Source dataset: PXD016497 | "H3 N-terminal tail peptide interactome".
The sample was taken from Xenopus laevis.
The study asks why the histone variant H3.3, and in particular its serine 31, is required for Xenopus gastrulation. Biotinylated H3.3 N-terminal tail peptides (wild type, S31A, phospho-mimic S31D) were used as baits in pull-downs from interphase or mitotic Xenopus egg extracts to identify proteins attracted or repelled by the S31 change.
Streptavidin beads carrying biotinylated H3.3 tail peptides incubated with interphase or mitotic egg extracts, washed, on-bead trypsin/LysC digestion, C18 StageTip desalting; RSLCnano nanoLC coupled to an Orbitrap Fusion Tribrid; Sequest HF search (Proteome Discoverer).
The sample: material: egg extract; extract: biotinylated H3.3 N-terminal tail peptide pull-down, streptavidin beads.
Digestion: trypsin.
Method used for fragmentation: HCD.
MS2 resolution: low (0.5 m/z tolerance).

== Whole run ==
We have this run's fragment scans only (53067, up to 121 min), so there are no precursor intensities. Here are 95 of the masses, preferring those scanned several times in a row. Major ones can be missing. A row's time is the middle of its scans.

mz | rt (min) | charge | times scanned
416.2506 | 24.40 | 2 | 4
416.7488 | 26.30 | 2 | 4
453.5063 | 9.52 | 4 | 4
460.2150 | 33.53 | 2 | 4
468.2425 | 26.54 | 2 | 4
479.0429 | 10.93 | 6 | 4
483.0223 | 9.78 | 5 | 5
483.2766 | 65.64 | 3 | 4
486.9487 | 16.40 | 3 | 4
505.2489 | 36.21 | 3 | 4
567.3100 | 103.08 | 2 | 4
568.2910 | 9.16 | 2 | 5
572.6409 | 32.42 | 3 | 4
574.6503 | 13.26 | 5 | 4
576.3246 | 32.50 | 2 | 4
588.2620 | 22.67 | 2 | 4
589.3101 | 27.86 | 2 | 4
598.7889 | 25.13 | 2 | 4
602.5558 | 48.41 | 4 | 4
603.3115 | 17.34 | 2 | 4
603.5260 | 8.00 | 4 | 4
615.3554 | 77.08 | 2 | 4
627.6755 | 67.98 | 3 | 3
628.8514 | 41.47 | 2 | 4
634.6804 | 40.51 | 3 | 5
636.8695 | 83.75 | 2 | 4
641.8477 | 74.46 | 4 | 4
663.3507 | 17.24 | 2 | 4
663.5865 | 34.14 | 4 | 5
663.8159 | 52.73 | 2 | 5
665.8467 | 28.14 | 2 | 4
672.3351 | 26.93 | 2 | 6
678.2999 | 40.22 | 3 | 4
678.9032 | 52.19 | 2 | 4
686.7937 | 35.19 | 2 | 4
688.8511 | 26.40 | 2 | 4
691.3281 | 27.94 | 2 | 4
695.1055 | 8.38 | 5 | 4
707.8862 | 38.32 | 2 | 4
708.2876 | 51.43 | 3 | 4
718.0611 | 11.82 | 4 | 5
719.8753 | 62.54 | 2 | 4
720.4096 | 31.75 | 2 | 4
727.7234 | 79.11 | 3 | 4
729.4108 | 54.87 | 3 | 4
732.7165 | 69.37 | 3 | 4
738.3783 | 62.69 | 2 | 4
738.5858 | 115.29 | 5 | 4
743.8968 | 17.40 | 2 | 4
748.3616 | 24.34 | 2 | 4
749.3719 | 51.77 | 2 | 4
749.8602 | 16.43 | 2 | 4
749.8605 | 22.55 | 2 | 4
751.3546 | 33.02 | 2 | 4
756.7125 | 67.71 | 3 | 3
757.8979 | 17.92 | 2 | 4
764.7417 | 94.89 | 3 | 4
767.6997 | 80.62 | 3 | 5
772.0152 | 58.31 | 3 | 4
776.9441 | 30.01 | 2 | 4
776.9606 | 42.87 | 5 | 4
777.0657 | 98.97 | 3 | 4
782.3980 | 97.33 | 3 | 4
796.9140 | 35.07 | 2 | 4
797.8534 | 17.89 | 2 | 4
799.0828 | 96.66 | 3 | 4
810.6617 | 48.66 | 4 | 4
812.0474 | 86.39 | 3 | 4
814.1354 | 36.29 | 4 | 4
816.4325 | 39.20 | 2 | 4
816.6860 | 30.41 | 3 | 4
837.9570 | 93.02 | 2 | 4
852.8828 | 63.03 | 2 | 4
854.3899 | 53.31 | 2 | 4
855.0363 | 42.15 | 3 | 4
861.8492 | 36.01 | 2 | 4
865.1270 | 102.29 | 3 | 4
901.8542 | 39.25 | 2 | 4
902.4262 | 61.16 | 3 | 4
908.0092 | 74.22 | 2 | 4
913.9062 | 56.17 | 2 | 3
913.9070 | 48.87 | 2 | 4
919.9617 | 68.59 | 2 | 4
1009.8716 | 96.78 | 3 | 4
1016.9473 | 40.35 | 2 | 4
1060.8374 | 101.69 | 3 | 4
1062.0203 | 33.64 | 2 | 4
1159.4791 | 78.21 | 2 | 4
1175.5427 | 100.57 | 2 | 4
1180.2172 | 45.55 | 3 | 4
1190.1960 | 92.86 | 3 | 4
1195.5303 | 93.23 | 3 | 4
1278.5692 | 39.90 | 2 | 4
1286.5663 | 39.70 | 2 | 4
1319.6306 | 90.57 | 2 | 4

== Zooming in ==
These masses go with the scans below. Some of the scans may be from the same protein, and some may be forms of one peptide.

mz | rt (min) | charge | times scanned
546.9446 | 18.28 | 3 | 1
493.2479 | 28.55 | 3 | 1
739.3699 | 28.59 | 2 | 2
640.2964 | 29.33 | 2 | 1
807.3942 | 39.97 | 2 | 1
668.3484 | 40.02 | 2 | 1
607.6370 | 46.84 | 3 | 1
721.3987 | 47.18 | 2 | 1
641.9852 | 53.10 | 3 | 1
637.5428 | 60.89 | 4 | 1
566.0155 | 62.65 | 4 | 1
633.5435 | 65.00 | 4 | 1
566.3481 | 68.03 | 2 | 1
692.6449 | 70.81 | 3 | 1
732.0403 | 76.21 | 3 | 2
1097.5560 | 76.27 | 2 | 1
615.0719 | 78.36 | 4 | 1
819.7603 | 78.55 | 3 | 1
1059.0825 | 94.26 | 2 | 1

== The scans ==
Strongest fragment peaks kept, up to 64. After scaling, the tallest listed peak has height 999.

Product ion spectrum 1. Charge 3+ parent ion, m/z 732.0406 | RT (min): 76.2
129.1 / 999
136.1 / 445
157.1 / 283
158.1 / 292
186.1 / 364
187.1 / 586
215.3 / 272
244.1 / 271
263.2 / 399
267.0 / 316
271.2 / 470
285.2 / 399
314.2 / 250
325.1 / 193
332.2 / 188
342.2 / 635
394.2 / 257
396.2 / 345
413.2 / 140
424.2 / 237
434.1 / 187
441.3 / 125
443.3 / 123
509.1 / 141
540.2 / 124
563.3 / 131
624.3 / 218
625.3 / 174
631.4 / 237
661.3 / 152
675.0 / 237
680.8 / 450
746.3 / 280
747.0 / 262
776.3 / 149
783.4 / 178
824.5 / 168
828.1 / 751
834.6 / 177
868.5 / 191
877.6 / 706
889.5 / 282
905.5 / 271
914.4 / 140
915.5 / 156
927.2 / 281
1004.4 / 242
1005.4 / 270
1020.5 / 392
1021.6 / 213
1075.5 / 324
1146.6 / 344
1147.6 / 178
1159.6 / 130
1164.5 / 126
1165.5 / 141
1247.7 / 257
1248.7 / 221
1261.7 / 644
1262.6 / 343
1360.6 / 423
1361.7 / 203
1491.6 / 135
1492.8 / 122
Best match: GVNAVVYMVDAADLDKVEASK, probability 99%
From: MGC114718 protein (arl10b.L, Q52KX1)
What each peak is:
mz,ion
129.1,a2 or y1-H2O
136.1,Y immonium
157.1,b2
271.2,b3
314.2,a4
325.1,b4-NH3
342.2,b4
413.2,a5
424.2,b5-NH3
434.1,y4
441.3,b5
540.2,b6
631.4,y12++
661.3,y6
680.8,y13++
746.3,y14++
776.3,y7
828.1,y15++
868.5,y16-H2O++
877.6,y16++
889.5,y8
905.5,a9
915.5,b9-H2O
927.2,y17++
1004.4,y9
1075.5,y10
1146.6,y11
1147.6,y11 isotope
1261.7,y12
1262.6,y12 isotope
1360.6,y13
1361.7,y13 isotope
1491.6,y14
1492.8,y14 isotope

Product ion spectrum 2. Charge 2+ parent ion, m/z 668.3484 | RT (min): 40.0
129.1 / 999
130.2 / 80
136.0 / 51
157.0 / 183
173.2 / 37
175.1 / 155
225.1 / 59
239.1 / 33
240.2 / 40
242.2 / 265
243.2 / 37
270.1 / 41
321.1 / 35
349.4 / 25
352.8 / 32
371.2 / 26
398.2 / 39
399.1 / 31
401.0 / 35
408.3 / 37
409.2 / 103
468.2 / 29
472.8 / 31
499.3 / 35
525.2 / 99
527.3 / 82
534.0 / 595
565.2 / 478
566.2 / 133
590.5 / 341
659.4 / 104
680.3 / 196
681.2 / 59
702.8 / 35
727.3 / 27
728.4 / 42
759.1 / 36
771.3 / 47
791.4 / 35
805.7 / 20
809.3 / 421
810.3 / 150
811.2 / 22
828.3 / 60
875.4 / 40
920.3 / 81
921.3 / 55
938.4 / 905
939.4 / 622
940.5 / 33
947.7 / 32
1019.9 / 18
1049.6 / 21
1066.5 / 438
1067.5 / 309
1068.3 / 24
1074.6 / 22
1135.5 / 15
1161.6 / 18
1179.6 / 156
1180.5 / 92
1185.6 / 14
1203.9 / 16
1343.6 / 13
Best match: GVLKEEDGVAYR, probability 99%
From: Peroxiredoxin-2 (XELAEV_18019080mg, A0A974HUI4)
What each peak is:
mz,ion
129.1,a2
136.0,Y immonium
157.0,b2
175.1,y1
242.2,a3
270.1,b3
321.1,y2-NH3
398.2,b4
409.2,y3
499.3,a5
525.2,y9-H2O++ or y9-NH3++
527.3,b5
534.0,y9++
565.2,y5
566.2,y5 isotope
590.5,y10++
659.4,precursor-H2O++
680.3,y6
681.2,y6 isotope
771.3,b7
791.4,y7-H2O
809.3,y7
810.3,y7 isotope
828.3,b8
920.3,y8-H2O
938.4,y8
939.4,y8 isotope
1066.5,y9
1067.5,y9 isotope
1179.6,y10
1180.5,y10 isotope

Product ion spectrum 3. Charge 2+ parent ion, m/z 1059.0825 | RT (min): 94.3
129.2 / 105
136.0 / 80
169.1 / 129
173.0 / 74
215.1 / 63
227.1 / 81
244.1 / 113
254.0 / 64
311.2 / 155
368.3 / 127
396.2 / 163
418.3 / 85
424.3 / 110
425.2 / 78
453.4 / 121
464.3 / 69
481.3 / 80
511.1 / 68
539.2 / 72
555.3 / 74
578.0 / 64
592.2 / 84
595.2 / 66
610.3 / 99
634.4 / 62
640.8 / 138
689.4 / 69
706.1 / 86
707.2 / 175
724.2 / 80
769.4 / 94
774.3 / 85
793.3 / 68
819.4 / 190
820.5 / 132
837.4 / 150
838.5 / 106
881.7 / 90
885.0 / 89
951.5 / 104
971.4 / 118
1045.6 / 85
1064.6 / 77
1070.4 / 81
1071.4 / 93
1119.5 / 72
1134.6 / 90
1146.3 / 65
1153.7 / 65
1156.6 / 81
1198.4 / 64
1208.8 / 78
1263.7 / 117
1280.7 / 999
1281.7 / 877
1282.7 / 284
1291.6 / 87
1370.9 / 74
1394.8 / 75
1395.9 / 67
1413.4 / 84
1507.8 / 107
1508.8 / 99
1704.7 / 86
Best match: EGGLGPVNIPLVSDLTHSIAK, probability 99%
From: Peroxiredoxin-2 (XELAEV_18019080mg, A0A974HUI4)
What each peak is:
mz,ion
129.2,y1-H2O
169.1,b2-H2O
244.1,b3
396.2,b5-H2O
418.3,y4
555.3,y5
592.2,b7-H2O
610.3,b7
640.8,y12++
707.2,b8-NH3
724.2,b8
769.4,y7
819.4,b9-H2O
837.4,b9
971.4,y9
1070.4,y10
1263.7,y12-NH3
1280.7,y12
1281.7,y12 isotope
1507.8,y14
1508.8,y14 isotope

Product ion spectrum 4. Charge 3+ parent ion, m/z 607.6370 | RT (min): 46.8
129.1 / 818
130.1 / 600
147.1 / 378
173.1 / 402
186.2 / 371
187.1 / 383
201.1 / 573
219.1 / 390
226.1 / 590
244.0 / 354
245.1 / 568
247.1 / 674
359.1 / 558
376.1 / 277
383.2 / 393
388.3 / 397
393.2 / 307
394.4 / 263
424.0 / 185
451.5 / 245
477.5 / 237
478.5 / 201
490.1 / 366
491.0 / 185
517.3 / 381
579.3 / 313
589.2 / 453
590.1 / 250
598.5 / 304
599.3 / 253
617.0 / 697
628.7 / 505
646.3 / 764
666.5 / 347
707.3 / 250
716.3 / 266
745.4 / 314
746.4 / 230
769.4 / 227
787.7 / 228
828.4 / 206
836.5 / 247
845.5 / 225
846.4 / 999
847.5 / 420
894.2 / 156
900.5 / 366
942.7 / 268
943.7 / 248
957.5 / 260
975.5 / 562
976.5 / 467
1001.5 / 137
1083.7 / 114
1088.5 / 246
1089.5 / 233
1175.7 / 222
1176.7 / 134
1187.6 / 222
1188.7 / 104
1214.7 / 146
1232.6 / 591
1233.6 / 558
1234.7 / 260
Best match: MDENVGSLETVEELKK, probability 99%
From: Myosin-9 (myh9.L, O93522)
What each peak is:
mz,ion
129.1,y1-H2O
147.1,y1
219.1,a2
247.1,b2
376.1,b3
388.3,y3
424.0,b8++ or y7++
490.1,b4
517.3,y4
589.2,b5
617.0,y11++
646.3,y5
666.5,y12++
716.3,b7-NH3
745.4,y6
787.7,y14++
828.4,b8-H2O or y7-H2O
836.5,y15-H2O++
845.5,y15++
846.4,y7 or b8
975.5,y8
1088.5,y9
1175.7,y10
1176.7,y10 isotope
1214.7,y11-H2O
1232.6,y11
1233.6,y11 isotope

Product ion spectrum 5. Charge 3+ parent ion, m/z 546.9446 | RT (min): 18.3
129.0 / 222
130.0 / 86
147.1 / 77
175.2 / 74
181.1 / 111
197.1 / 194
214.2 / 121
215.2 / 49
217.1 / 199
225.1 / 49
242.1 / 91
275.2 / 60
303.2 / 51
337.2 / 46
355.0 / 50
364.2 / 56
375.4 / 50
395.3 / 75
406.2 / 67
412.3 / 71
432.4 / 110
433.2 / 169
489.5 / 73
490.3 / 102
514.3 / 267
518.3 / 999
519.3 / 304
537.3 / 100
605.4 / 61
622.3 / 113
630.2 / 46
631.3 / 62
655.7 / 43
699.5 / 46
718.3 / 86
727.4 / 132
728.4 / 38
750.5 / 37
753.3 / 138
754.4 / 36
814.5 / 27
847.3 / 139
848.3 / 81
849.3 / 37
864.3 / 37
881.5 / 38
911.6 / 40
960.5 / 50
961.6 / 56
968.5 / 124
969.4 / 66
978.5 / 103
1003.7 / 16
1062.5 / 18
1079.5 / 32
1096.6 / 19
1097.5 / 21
Best match: QISTLQSQMTDMKK, probability 99%
From: Myosin-9 (myh9.L, O93522)
What each peak is:
mz,ion
129.0,y1-H2O
147.1,y1
214.2,a2
225.1,b2-NH3
242.1,b2
275.2,y2
406.2,y3
412.3,b4-H2O
432.4,y7-H2O++
605.4,y10++
622.3,y5
699.5,y12++
753.3,y6
754.4,y6 isotope
881.5,y7
968.5,y8
969.4,y8 isotope
1096.6,y9

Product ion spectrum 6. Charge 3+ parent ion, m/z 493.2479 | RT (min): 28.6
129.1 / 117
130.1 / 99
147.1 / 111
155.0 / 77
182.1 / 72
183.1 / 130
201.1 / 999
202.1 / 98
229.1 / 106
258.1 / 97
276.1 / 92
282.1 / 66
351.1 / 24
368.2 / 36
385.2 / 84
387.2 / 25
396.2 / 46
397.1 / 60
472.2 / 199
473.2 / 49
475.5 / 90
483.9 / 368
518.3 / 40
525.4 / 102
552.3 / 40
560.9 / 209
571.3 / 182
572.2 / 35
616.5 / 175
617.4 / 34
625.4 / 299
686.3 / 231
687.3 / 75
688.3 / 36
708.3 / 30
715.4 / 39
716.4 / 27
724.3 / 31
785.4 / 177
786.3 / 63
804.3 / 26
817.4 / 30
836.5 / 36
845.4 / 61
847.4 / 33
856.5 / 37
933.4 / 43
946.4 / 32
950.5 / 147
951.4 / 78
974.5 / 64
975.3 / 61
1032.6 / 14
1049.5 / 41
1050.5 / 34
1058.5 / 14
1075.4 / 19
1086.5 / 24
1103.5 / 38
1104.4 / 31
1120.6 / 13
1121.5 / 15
Best match: DLEAVNQRFEEK, probability 99%
From: Myosin-9 (myh9.L, O93522)
What each peak is:
mz,ion
129.1,y1-H2O
147.1,y1
201.1,a2
229.1,b2
258.1,y2-H2O
276.1,y2
387.2,y3-H2O
475.5,y7++
525.4,y8++
552.3,y4
560.9,y9++
616.5,y10-H2O++
625.4,y10++
708.3,y5
836.5,y6
950.5,y7
951.4,y7 isotope
1049.5,y8
1050.5,y8 isotope
1120.6,y9

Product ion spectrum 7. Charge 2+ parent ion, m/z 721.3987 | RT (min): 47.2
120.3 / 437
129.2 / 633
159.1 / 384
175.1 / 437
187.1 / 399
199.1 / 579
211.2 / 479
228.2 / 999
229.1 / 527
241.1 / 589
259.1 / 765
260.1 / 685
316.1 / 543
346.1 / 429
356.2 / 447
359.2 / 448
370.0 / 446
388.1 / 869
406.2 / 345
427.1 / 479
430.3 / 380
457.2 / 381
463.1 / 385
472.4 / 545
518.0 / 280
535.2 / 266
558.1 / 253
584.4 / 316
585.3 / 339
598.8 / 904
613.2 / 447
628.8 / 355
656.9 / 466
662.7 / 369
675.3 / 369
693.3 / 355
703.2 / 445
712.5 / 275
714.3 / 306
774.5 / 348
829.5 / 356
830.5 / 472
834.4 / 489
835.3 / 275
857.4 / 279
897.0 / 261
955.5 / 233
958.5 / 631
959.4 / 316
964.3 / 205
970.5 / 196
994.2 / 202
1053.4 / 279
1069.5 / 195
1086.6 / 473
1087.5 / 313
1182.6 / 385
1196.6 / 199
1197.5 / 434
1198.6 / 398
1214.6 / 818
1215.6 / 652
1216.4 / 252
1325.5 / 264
Best match: VQQQEDEIIVLK, probability 99%
From: a variant or close relative of Echinoderm microtubule-associated protein-like 4 (eml4, Q2TAF3)
What each peak is:
mz,ion
228.2,b2
356.2,b3
359.2,y3
472.4,y4
535.2,y9-H2O++ or y9-NH3++
585.3,y5
613.2,b5
712.5,precursor-H2O++
714.3,y6
829.5,y7
857.4,b7
958.5,y8
959.4,y8 isotope
970.5,b8
1069.5,y9-NH3
1086.6,y9
1087.5,y9 isotope
1182.6,b10
1196.6,y10-H2O
1214.6,y10
1215.6,y10 isotope

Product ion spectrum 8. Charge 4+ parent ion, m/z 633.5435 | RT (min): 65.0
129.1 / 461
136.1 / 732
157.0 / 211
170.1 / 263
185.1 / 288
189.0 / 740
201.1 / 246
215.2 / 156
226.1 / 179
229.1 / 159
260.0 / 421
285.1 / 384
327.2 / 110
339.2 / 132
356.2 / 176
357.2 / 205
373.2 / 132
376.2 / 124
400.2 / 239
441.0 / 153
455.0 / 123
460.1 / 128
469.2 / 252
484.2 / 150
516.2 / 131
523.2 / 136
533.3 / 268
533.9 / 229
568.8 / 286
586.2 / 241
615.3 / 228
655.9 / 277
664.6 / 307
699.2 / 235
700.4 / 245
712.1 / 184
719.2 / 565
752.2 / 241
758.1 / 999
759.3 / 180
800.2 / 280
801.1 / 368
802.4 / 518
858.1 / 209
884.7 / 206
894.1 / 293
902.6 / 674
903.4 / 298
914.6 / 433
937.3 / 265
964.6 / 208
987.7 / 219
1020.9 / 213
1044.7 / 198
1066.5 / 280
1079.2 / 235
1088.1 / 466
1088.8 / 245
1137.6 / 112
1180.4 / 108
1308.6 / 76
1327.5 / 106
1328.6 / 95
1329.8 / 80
Best match: MGAPSNGLAEYLFDKHTLGEDHE, probability 99%
From: Ferritin heavy chain, oocyte isoform (Q7SXA6)
What each peak is:
mz,ion
136.1,Y immonium
189.0,b2
260.0,b3
285.1,y2
357.2,b4
400.2,y3
469.2,y8++
533.3,y9++
586.2,y5
615.3,b7
664.6,y11++
699.2,y6
758.1,y20+++
800.2,y7
801.1,y22+++
802.4,y13++
902.6,y15++
937.3,y8
964.6,b18-H2O++
987.7,y17++
1044.7,y18++
1066.5,b20++
1088.1,y19++
1180.4,y10
1327.5,y11
1328.6,y11 isotope

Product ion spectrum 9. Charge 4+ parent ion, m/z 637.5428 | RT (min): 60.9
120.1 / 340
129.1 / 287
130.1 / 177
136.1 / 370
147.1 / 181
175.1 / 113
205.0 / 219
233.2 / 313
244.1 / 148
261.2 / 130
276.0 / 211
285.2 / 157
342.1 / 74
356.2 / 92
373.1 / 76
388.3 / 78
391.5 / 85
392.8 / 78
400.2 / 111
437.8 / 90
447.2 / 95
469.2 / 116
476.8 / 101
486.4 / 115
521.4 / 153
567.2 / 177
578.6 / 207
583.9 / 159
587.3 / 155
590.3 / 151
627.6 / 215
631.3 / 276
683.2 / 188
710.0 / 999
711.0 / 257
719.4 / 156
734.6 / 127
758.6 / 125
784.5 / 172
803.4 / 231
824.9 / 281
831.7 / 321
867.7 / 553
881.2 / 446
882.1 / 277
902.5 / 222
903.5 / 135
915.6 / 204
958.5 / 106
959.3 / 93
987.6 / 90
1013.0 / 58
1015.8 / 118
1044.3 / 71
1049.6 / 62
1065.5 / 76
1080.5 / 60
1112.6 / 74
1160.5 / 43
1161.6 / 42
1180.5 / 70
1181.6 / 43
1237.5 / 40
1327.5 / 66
Against scan 8, this peptide measures about 16.00 Da heavier. The peaks in common include scan 8's y2, y3, y8++, y10, y11, y15++, y17++ and y18++. Shifted by that mass: that scan's b2 to 205.0, b3 to 276.0, b4 to 373.1, b7 to 631.3.
Best match: M[Oxidation]GAPSNGLAEYLFDKHTLGEDHE, probability 99%
From: Ferritin heavy chain, oocyte isoform (Q7SXA6)
What each peak is:
mz,ion
120.1,F immonium
136.1,Y immonium
205.0,b2
276.0,b3
285.2,y2
373.1,b4
400.2,y3
469.2,y8++
631.3,b7
902.5,y15++
987.6,y17++
1044.3,y18++
1065.5,y9
1180.5,y10
1181.6,y10 isotope
1327.5,y11

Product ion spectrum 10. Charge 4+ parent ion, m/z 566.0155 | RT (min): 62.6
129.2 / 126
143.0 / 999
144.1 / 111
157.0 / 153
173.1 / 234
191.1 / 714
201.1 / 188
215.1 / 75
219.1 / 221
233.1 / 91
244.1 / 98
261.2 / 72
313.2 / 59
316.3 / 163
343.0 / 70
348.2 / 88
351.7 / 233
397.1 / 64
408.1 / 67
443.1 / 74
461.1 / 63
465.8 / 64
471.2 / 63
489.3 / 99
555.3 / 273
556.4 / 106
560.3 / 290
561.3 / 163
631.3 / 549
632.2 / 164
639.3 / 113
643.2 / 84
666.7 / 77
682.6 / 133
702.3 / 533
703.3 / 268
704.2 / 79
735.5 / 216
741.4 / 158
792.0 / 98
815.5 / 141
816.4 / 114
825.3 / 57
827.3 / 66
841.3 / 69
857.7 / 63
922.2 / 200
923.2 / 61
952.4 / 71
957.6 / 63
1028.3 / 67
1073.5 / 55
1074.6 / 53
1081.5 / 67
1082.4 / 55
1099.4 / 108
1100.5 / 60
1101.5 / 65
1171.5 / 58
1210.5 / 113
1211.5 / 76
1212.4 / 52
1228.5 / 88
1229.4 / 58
Best match: SMEAEMIHMQEELAAAERGK, probability 99%
From: Myosin-9 (myh9.L, O93522)
What each peak is:
mz,ion
191.1,a2
219.1,b2
316.3,y6++
348.2,b3
351.7,y7++
471.2,y4-H2O
489.3,y4
560.3,y5
631.3,y6
632.2,y6 isotope
666.7,y12++
702.3,y7
703.3,y7 isotope
735.5,y13++
792.0,y14++
815.5,y8
857.7,y15++
922.2,y16++
957.6,y17++
1073.5,y10

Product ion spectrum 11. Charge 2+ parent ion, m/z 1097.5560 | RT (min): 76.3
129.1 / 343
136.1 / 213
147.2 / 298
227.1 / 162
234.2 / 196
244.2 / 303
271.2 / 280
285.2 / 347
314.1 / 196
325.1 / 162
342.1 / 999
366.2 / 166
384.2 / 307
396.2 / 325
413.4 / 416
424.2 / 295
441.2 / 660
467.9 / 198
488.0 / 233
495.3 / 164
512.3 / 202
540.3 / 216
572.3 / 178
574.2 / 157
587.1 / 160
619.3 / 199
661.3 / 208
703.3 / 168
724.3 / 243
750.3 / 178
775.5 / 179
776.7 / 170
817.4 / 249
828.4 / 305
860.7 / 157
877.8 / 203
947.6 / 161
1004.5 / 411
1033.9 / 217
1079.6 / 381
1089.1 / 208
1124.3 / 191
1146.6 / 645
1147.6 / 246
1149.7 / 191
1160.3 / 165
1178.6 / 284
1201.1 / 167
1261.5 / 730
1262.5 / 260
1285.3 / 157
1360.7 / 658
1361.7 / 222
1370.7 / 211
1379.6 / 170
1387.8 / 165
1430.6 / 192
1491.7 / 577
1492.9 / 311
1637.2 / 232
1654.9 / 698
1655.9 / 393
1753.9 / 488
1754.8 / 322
The same neutral mass as scan 1, in a different charge state and at about the same time. Recurring here: that scan's b5, b6, y6, y9, y11, y12, y13 and y14.
Best match: GVNAVVYMVDAADLDKVEASK, probability 99%
From: MGC114718 protein (arl10b.L, Q52KX1)
What each peak is:
mz,ion
129.1,a2
136.1,Y immonium
147.2,y1
234.2,y2
271.2,b3
314.1,a4
325.1,b4-NH3
342.1,b4
424.2,b5-NH3
441.2,b5
512.3,a6
540.3,b6
661.3,y6
703.3,b7
817.4,b8-NH3
1004.5,y9
1146.6,y11
1147.6,y11 isotope
1261.5,y12
1262.5,y12 isotope
1360.7,y13
1361.7,y13 isotope
1491.7,y14
1654.9,y15
1655.9,y15 isotope
1753.9,y16
1754.8,y16 isotope

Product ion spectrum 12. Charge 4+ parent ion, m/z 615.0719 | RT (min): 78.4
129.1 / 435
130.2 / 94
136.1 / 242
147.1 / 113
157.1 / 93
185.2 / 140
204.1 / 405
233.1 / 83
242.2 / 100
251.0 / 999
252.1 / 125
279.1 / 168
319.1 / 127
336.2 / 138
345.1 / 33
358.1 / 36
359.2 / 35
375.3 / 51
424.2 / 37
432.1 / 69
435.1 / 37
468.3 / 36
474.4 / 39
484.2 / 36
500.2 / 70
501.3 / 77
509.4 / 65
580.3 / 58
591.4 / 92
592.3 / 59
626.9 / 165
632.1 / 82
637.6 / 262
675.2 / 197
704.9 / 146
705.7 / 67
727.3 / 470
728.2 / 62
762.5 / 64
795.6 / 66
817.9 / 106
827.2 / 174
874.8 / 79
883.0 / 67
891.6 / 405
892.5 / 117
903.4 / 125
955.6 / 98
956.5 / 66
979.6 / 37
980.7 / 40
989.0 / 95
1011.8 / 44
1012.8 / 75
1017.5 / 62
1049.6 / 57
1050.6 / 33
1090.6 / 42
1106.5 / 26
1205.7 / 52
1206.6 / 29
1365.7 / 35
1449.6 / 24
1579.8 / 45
Best match: DYGVLKEEDGVAYRGLFIIDGK, probability 99%
From: Peroxiredoxin-2 (XELAEV_18019080mg, A0A974HUI4)
What each peak is:
mz,ion
129.1,y1-H2O
136.1,Y immonium
147.1,y1
204.1,y2
251.0,a2
279.1,b2
319.1,y3
336.2,b3
435.1,b4
591.4,y10++
626.9,y11++
637.6,y17+++
704.9,y13++
727.3,y20+++
762.5,y14++
817.9,b15-H2O++ or y15-H2O++
827.2,y15++ or b15++
891.6,y16++
955.6,y17++
1049.6,b9
1050.6,b9 isotope
1090.6,y20++
1106.5,b10
1205.7,b11
1206.6,b11 isotope

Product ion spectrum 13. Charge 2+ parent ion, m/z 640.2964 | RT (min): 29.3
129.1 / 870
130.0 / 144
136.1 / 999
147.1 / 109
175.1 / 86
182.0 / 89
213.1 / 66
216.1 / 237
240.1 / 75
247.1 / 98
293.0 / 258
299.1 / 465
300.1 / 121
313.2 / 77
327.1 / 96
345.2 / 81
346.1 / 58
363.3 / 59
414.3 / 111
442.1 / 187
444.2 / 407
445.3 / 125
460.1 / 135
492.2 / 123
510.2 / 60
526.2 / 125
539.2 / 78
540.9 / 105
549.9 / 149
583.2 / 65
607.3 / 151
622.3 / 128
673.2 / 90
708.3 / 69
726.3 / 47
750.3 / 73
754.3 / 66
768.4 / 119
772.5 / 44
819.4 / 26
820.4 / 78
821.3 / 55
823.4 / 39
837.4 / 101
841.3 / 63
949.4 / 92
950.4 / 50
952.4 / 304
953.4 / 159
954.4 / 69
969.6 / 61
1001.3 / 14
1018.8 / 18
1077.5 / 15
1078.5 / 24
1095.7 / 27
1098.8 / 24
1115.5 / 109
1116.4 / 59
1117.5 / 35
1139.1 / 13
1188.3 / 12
Best match: DSKEFFSKEY, probability 99%
From: Peroxiredoxin-2 (XELAEV_18019080mg, A0A974HUI4)
What each peak is:
mz,ion
136.1,Y immonium
175.1,a2
182.0,y1
293.0,y2-H2O
313.2,b3-H2O
442.1,b4-H2O
460.1,b4
526.2,y4
539.2,y8++
549.9,b9++
607.3,b5
673.2,y5
726.3,a6
754.3,b6
820.4,y6
823.4,b7-H2O
841.3,b7
949.4,y7
950.4,y7 isotope
952.4,b8-NH3
953.4,b8-NH3 isotope
969.6,b8
1077.5,y8

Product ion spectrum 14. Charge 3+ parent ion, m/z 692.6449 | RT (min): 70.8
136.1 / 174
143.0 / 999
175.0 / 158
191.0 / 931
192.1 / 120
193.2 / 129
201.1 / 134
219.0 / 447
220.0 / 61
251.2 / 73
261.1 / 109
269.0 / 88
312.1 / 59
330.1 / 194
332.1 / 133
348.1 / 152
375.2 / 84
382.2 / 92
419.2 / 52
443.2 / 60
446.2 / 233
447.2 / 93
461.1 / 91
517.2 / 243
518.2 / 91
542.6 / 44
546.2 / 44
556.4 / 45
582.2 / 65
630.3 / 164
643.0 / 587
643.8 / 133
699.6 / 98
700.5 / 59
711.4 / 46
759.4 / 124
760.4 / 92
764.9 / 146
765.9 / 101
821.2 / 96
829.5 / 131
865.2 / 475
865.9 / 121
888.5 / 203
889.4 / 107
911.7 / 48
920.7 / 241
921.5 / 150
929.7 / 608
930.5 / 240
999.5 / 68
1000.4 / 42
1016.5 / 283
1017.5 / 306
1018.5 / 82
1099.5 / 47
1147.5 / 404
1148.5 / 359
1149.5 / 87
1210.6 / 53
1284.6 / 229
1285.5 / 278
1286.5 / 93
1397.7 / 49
Compared with scan 10, this peptide measures about 185.12 Da lighter. Recurring here: that scan's b2 and b3. Moved by the same mass: scan 10's y5 to 375.2 (y3 here), y6 to 446.2 (y4 here), y7 to 517.2 (y5 here), y8 to 630.3 (y6 here), y10 to 888.5 (y8 here).
Best match: SMEAEMIHMQEELAAAER, probability 99%
From: Myosin-9 (myh9.L, O93522)
What each peak is:
mz,ion
175.0,y1
191.0,a2
219.0,b2
330.1,b3-H2O
348.1,b3
375.2,y3
419.2,b4
446.2,y4
447.2,y4 isotope
517.2,y5
518.2,y5 isotope
630.3,y6
643.0,y11++
699.6,y12++
759.4,y7
764.9,y13++
829.5,y14++
865.2,y15++
888.5,y8
889.4,y8 isotope
929.7,y16++
999.5,y9-NH3
1000.4,y9-NH3 isotope
1016.5,y9
1147.5,y10
1148.5,y10 isotope
1284.6,y11
1397.7,y12

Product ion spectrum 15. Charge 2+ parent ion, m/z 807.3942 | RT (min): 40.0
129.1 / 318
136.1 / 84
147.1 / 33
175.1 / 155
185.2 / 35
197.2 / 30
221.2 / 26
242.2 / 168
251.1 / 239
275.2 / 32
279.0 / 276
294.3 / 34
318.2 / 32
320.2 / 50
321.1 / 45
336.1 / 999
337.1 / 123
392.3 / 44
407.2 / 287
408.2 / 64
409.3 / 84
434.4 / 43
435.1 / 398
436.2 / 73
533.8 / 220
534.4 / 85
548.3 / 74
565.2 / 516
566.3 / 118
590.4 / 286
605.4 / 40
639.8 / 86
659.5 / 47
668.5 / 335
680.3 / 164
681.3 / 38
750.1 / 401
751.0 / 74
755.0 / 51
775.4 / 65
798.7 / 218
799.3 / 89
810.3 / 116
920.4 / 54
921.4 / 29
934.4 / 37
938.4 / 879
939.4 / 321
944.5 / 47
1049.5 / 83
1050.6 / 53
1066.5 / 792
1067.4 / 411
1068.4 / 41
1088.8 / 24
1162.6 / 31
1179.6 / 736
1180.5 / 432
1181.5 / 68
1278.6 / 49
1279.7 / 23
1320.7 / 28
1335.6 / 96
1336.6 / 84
Compared with scan 2, this peptide measures about 278.09 Da heavier. Shared peaks include scan 2's y3, y5, y6, y8, y9, y9++, y10 and y10++. Moved by the same mass: that scan's b2 to 435.1 (b4 here), b7 to 1049.5 (b9 here).
Best match: DYGVLKEEDGVAYR, probability 99%
From: Peroxiredoxin-2 (XELAEV_18019080mg, A0A974HUI4)
What each peak is:
mz,ion
136.1,Y immonium
175.1,y1
251.1,a2
279.0,b2
318.2,b3-H2O
320.2,y2-H2O
336.1,b3
407.2,a4
409.3,y3
435.1,b4
436.2,b4 isotope
533.8,y9++
565.2,y5
566.3,y5 isotope
590.4,y10++
639.8,y11++
668.5,y12++
680.3,y6
681.3,y6 isotope
750.1,y13++
798.7,precursor-H2O++
799.3,precursor-NH3++
920.4,y8-H2O
934.4,b8
938.4,y8
939.4,y8 isotope
1049.5,b9
1050.6,b9 isotope
1066.5,y9
1067.4,y9 isotope
1162.6,y10-NH3
1179.6,y10
1180.5,y10 isotope
1278.6,y11
1279.7,y11 isotope
1335.6,y12
1336.6,y12 isotope

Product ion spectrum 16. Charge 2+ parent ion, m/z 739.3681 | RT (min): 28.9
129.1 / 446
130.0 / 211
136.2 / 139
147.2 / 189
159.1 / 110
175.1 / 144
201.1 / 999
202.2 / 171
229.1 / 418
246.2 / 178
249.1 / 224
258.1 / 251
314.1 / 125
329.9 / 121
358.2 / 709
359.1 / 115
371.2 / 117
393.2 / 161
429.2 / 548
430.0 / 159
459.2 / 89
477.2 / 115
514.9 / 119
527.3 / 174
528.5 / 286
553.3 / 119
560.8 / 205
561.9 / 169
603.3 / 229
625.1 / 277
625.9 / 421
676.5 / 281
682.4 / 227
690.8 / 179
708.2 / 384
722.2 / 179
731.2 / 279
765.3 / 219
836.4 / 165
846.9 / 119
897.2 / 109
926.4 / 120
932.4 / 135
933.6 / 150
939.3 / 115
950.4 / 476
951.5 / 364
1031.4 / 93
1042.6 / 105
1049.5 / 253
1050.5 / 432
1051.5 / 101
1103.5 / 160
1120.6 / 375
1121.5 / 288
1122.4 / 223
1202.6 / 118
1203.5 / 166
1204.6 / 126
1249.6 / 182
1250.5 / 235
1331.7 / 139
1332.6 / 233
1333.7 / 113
Same neutral mass as scan 6, at another charge and at about the same time. Recurring here: that scan's b2, y1, y5, y6, y7, y8, y9 and y9++.
Best match: DLEAVNQRFEEK, probability 99%
From: Myosin-9 (myh9.L, O93522)
What each peak is:
mz,ion
129.1,y1-H2O
147.2,y1
201.1,a2
229.1,b2
358.2,b3
359.1,b3 isotope
429.2,b4
430.0,b4 isotope
560.8,y9++
708.2,y5
836.4,y6
926.4,b8
950.4,y7
951.5,y7 isotope
1049.5,y8
1120.6,y9
1121.5,y9 isotope
1202.6,b10
1249.6,y10
1331.7,b11

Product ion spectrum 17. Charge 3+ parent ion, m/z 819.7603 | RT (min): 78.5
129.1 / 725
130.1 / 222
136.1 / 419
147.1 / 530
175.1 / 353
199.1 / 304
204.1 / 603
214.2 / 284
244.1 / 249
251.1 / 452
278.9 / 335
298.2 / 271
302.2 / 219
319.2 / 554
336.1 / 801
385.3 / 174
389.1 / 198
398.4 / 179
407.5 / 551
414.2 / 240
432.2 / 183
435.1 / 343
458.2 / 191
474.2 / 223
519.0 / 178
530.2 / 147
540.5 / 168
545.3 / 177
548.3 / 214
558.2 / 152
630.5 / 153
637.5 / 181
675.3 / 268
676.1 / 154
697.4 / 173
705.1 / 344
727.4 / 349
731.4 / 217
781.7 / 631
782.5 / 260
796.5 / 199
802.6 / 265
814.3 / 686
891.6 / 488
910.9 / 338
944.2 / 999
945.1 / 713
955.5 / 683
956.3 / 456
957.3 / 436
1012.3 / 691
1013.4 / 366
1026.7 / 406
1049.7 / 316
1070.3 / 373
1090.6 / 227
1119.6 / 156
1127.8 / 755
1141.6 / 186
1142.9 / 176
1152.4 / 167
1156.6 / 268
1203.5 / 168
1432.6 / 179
Same neutral mass as scan 12, in a different charge state and at about the same time. Recurring here: that scan's b4, y1, y2, y3, y13++, y16++, y17++ and y17+++.
Best match: DYGVLKEEDGVAYRGLFIIDGK, probability 99%
From: Peroxiredoxin-2 (XELAEV_18019080mg, A0A974HUI4)
What each peak is:
mz,ion
129.1,y1-H2O
136.1,Y immonium
147.1,y1
204.1,y2
251.1,a2
302.2,y3-NH3
319.2,y3
336.1,b3
414.2,y4-H2O
432.2,y4
435.1,b4
530.2,b5-H2O
545.3,y5
548.3,b5
637.5,y17+++
675.3,y6-NH3 or y18+++
705.1,y13++
781.7,y21+++
891.6,y16++
955.5,y17++
1012.3,y18++
1070.3,b19++
1127.8,b20++

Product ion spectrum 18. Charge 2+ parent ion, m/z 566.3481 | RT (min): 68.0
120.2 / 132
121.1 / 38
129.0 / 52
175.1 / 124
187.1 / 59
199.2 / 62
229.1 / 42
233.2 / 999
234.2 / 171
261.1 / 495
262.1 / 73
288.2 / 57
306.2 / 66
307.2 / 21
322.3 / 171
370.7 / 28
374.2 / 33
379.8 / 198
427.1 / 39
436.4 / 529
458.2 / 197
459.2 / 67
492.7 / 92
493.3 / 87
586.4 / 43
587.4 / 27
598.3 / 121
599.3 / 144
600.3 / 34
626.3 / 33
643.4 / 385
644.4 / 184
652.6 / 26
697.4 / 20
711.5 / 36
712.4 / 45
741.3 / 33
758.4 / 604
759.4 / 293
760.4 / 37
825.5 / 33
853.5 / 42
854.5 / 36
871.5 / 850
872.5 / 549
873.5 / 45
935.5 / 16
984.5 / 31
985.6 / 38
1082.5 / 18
Best match: FIIDGKGILR, probability 99%
From: Peroxiredoxin-2 (XELAEV_18019080mg, A0A974HUI4)
What each peak is:
mz,ion
175.1,y1
233.2,a2
261.1,b2
288.2,y2
322.3,y6++
370.7,y7-H2O++
374.2,b3
379.8,y7++
436.4,y8++
458.2,y4
459.2,y4 isotope
492.7,y9++
586.4,y5
626.3,y6-NH3
643.4,y6
644.4,y6 isotope
741.3,y7-NH3
758.4,y7
759.4,y7 isotope
853.5,y8-H2O
871.5,y8
872.5,y8 isotope
984.5,y9

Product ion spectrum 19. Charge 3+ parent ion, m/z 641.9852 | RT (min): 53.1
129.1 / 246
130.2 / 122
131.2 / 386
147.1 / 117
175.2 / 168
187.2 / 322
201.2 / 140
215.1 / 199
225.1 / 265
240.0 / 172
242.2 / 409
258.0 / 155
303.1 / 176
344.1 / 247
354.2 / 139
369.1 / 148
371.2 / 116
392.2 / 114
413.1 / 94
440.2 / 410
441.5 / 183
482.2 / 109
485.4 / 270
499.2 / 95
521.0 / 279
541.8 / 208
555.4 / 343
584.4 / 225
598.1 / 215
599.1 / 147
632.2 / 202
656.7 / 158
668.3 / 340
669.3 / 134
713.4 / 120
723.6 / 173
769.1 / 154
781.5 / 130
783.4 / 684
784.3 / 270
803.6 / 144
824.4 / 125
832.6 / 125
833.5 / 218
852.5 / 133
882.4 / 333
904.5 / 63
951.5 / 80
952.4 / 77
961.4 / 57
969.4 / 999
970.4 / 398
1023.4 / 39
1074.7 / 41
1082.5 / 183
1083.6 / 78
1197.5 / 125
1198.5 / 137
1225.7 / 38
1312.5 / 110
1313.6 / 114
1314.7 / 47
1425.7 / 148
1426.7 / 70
Best match: LQQELDDISVDLDHQR, probability 99%
From: Myosin-9 (myh9.L, O93522)
What each peak is:
mz,ion
175.2,y1
225.1,b2-NH3
242.2,b2
303.1,y2
392.2,y6++
440.2,y3
482.2,b4-NH3
485.4,y8++
499.2,b4
541.8,y9++
555.4,y4
584.4,a5
656.7,y11++
668.3,y5
669.3,y5 isotope
713.4,y12++
769.1,y13-H2O++
783.4,y6
784.3,y6 isotope
824.4,b7-H2O
882.4,y7
969.4,y8
970.4,y8 isotope
1082.5,y9
1083.6,y9 isotope
1197.5,y10
1312.5,y11
1313.6,y11 isotope
1425.7,y12
1426.7,y12 isotope

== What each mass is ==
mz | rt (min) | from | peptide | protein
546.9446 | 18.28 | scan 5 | QISTLQSQMTDMKK | myh9.L
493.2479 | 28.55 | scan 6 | DLEAVNQRFEEK | myh9.L
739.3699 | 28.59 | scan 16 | DLEAVNQRFEEK | myh9.L
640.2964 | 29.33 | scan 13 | DSKEFFSKEY | Peroxiredoxin-2 (A0A974HUI4)
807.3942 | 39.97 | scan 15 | DYGVLKEEDGVAYR | Peroxiredoxin-2 (A0A974HUI4)
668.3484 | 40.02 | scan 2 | GVLKEEDGVAYR | Peroxiredoxin-2 (A0A974HUI4)
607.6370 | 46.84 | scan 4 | MDENVGSLETVEELKK | myh9.L
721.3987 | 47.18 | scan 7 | VQQQEDEIIVLK | a variant or close relative of eml4
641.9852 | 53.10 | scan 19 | LQQELDDISVDLDHQR | myh9.L
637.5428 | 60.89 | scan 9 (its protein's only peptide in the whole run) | M[Oxidation]GAPSNGLAEYLFDKHTLGEDHE | Ferritin heavy chain, oocyte isoform (Q7SXA6) (rests on one peptide)
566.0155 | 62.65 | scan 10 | SMEAEMIHMQEELAAAERGK | myh9.L
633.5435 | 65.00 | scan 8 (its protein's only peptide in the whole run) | MGAPSNGLAEYLFDKHTLGEDHE | Ferritin heavy chain, oocyte isoform (Q7SXA6) (rests on one peptide)
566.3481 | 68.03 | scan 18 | FIIDGKGILR | Peroxiredoxin-2 (A0A974HUI4)
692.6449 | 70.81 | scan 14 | SMEAEMIHMQEELAAAER | myh9.L
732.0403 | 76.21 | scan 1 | GVNAVVYMVDAADLDKVEASK | arl10b.L
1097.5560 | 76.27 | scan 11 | GVNAVVYMVDAADLDKVEASK | arl10b.L
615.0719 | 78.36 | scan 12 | DYGVLKEEDGVAYRGLFIIDGK | Peroxiredoxin-2 (A0A974HUI4)
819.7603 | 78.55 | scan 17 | DYGVLKEEDGVAYRGLFIIDGK | Peroxiredoxin-2 (A0A974HUI4)
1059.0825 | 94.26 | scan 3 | EGGLGPVNIPLVSDLTHSIAK | Peroxiredoxin-2 (A0A974HUI4)

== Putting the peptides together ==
- Scans 2, 3, 12, 13, 15, 17 and 18: 6 peptides of Peroxiredoxin-2 (XELAEV_18019080mg, A0A974HUI4). These scans cover residues 97-143 and 193-202 of its 202 residues.
- Scans 4, 5, 6, 10, 14, 16 and 19: 6 peptides of Myosin-9 (myh9.L, O93522). These scans cover residues 1358-1371, 1373-1388, 1393-1404, 1418-1433 and 1677-1696 of its 1964 residues.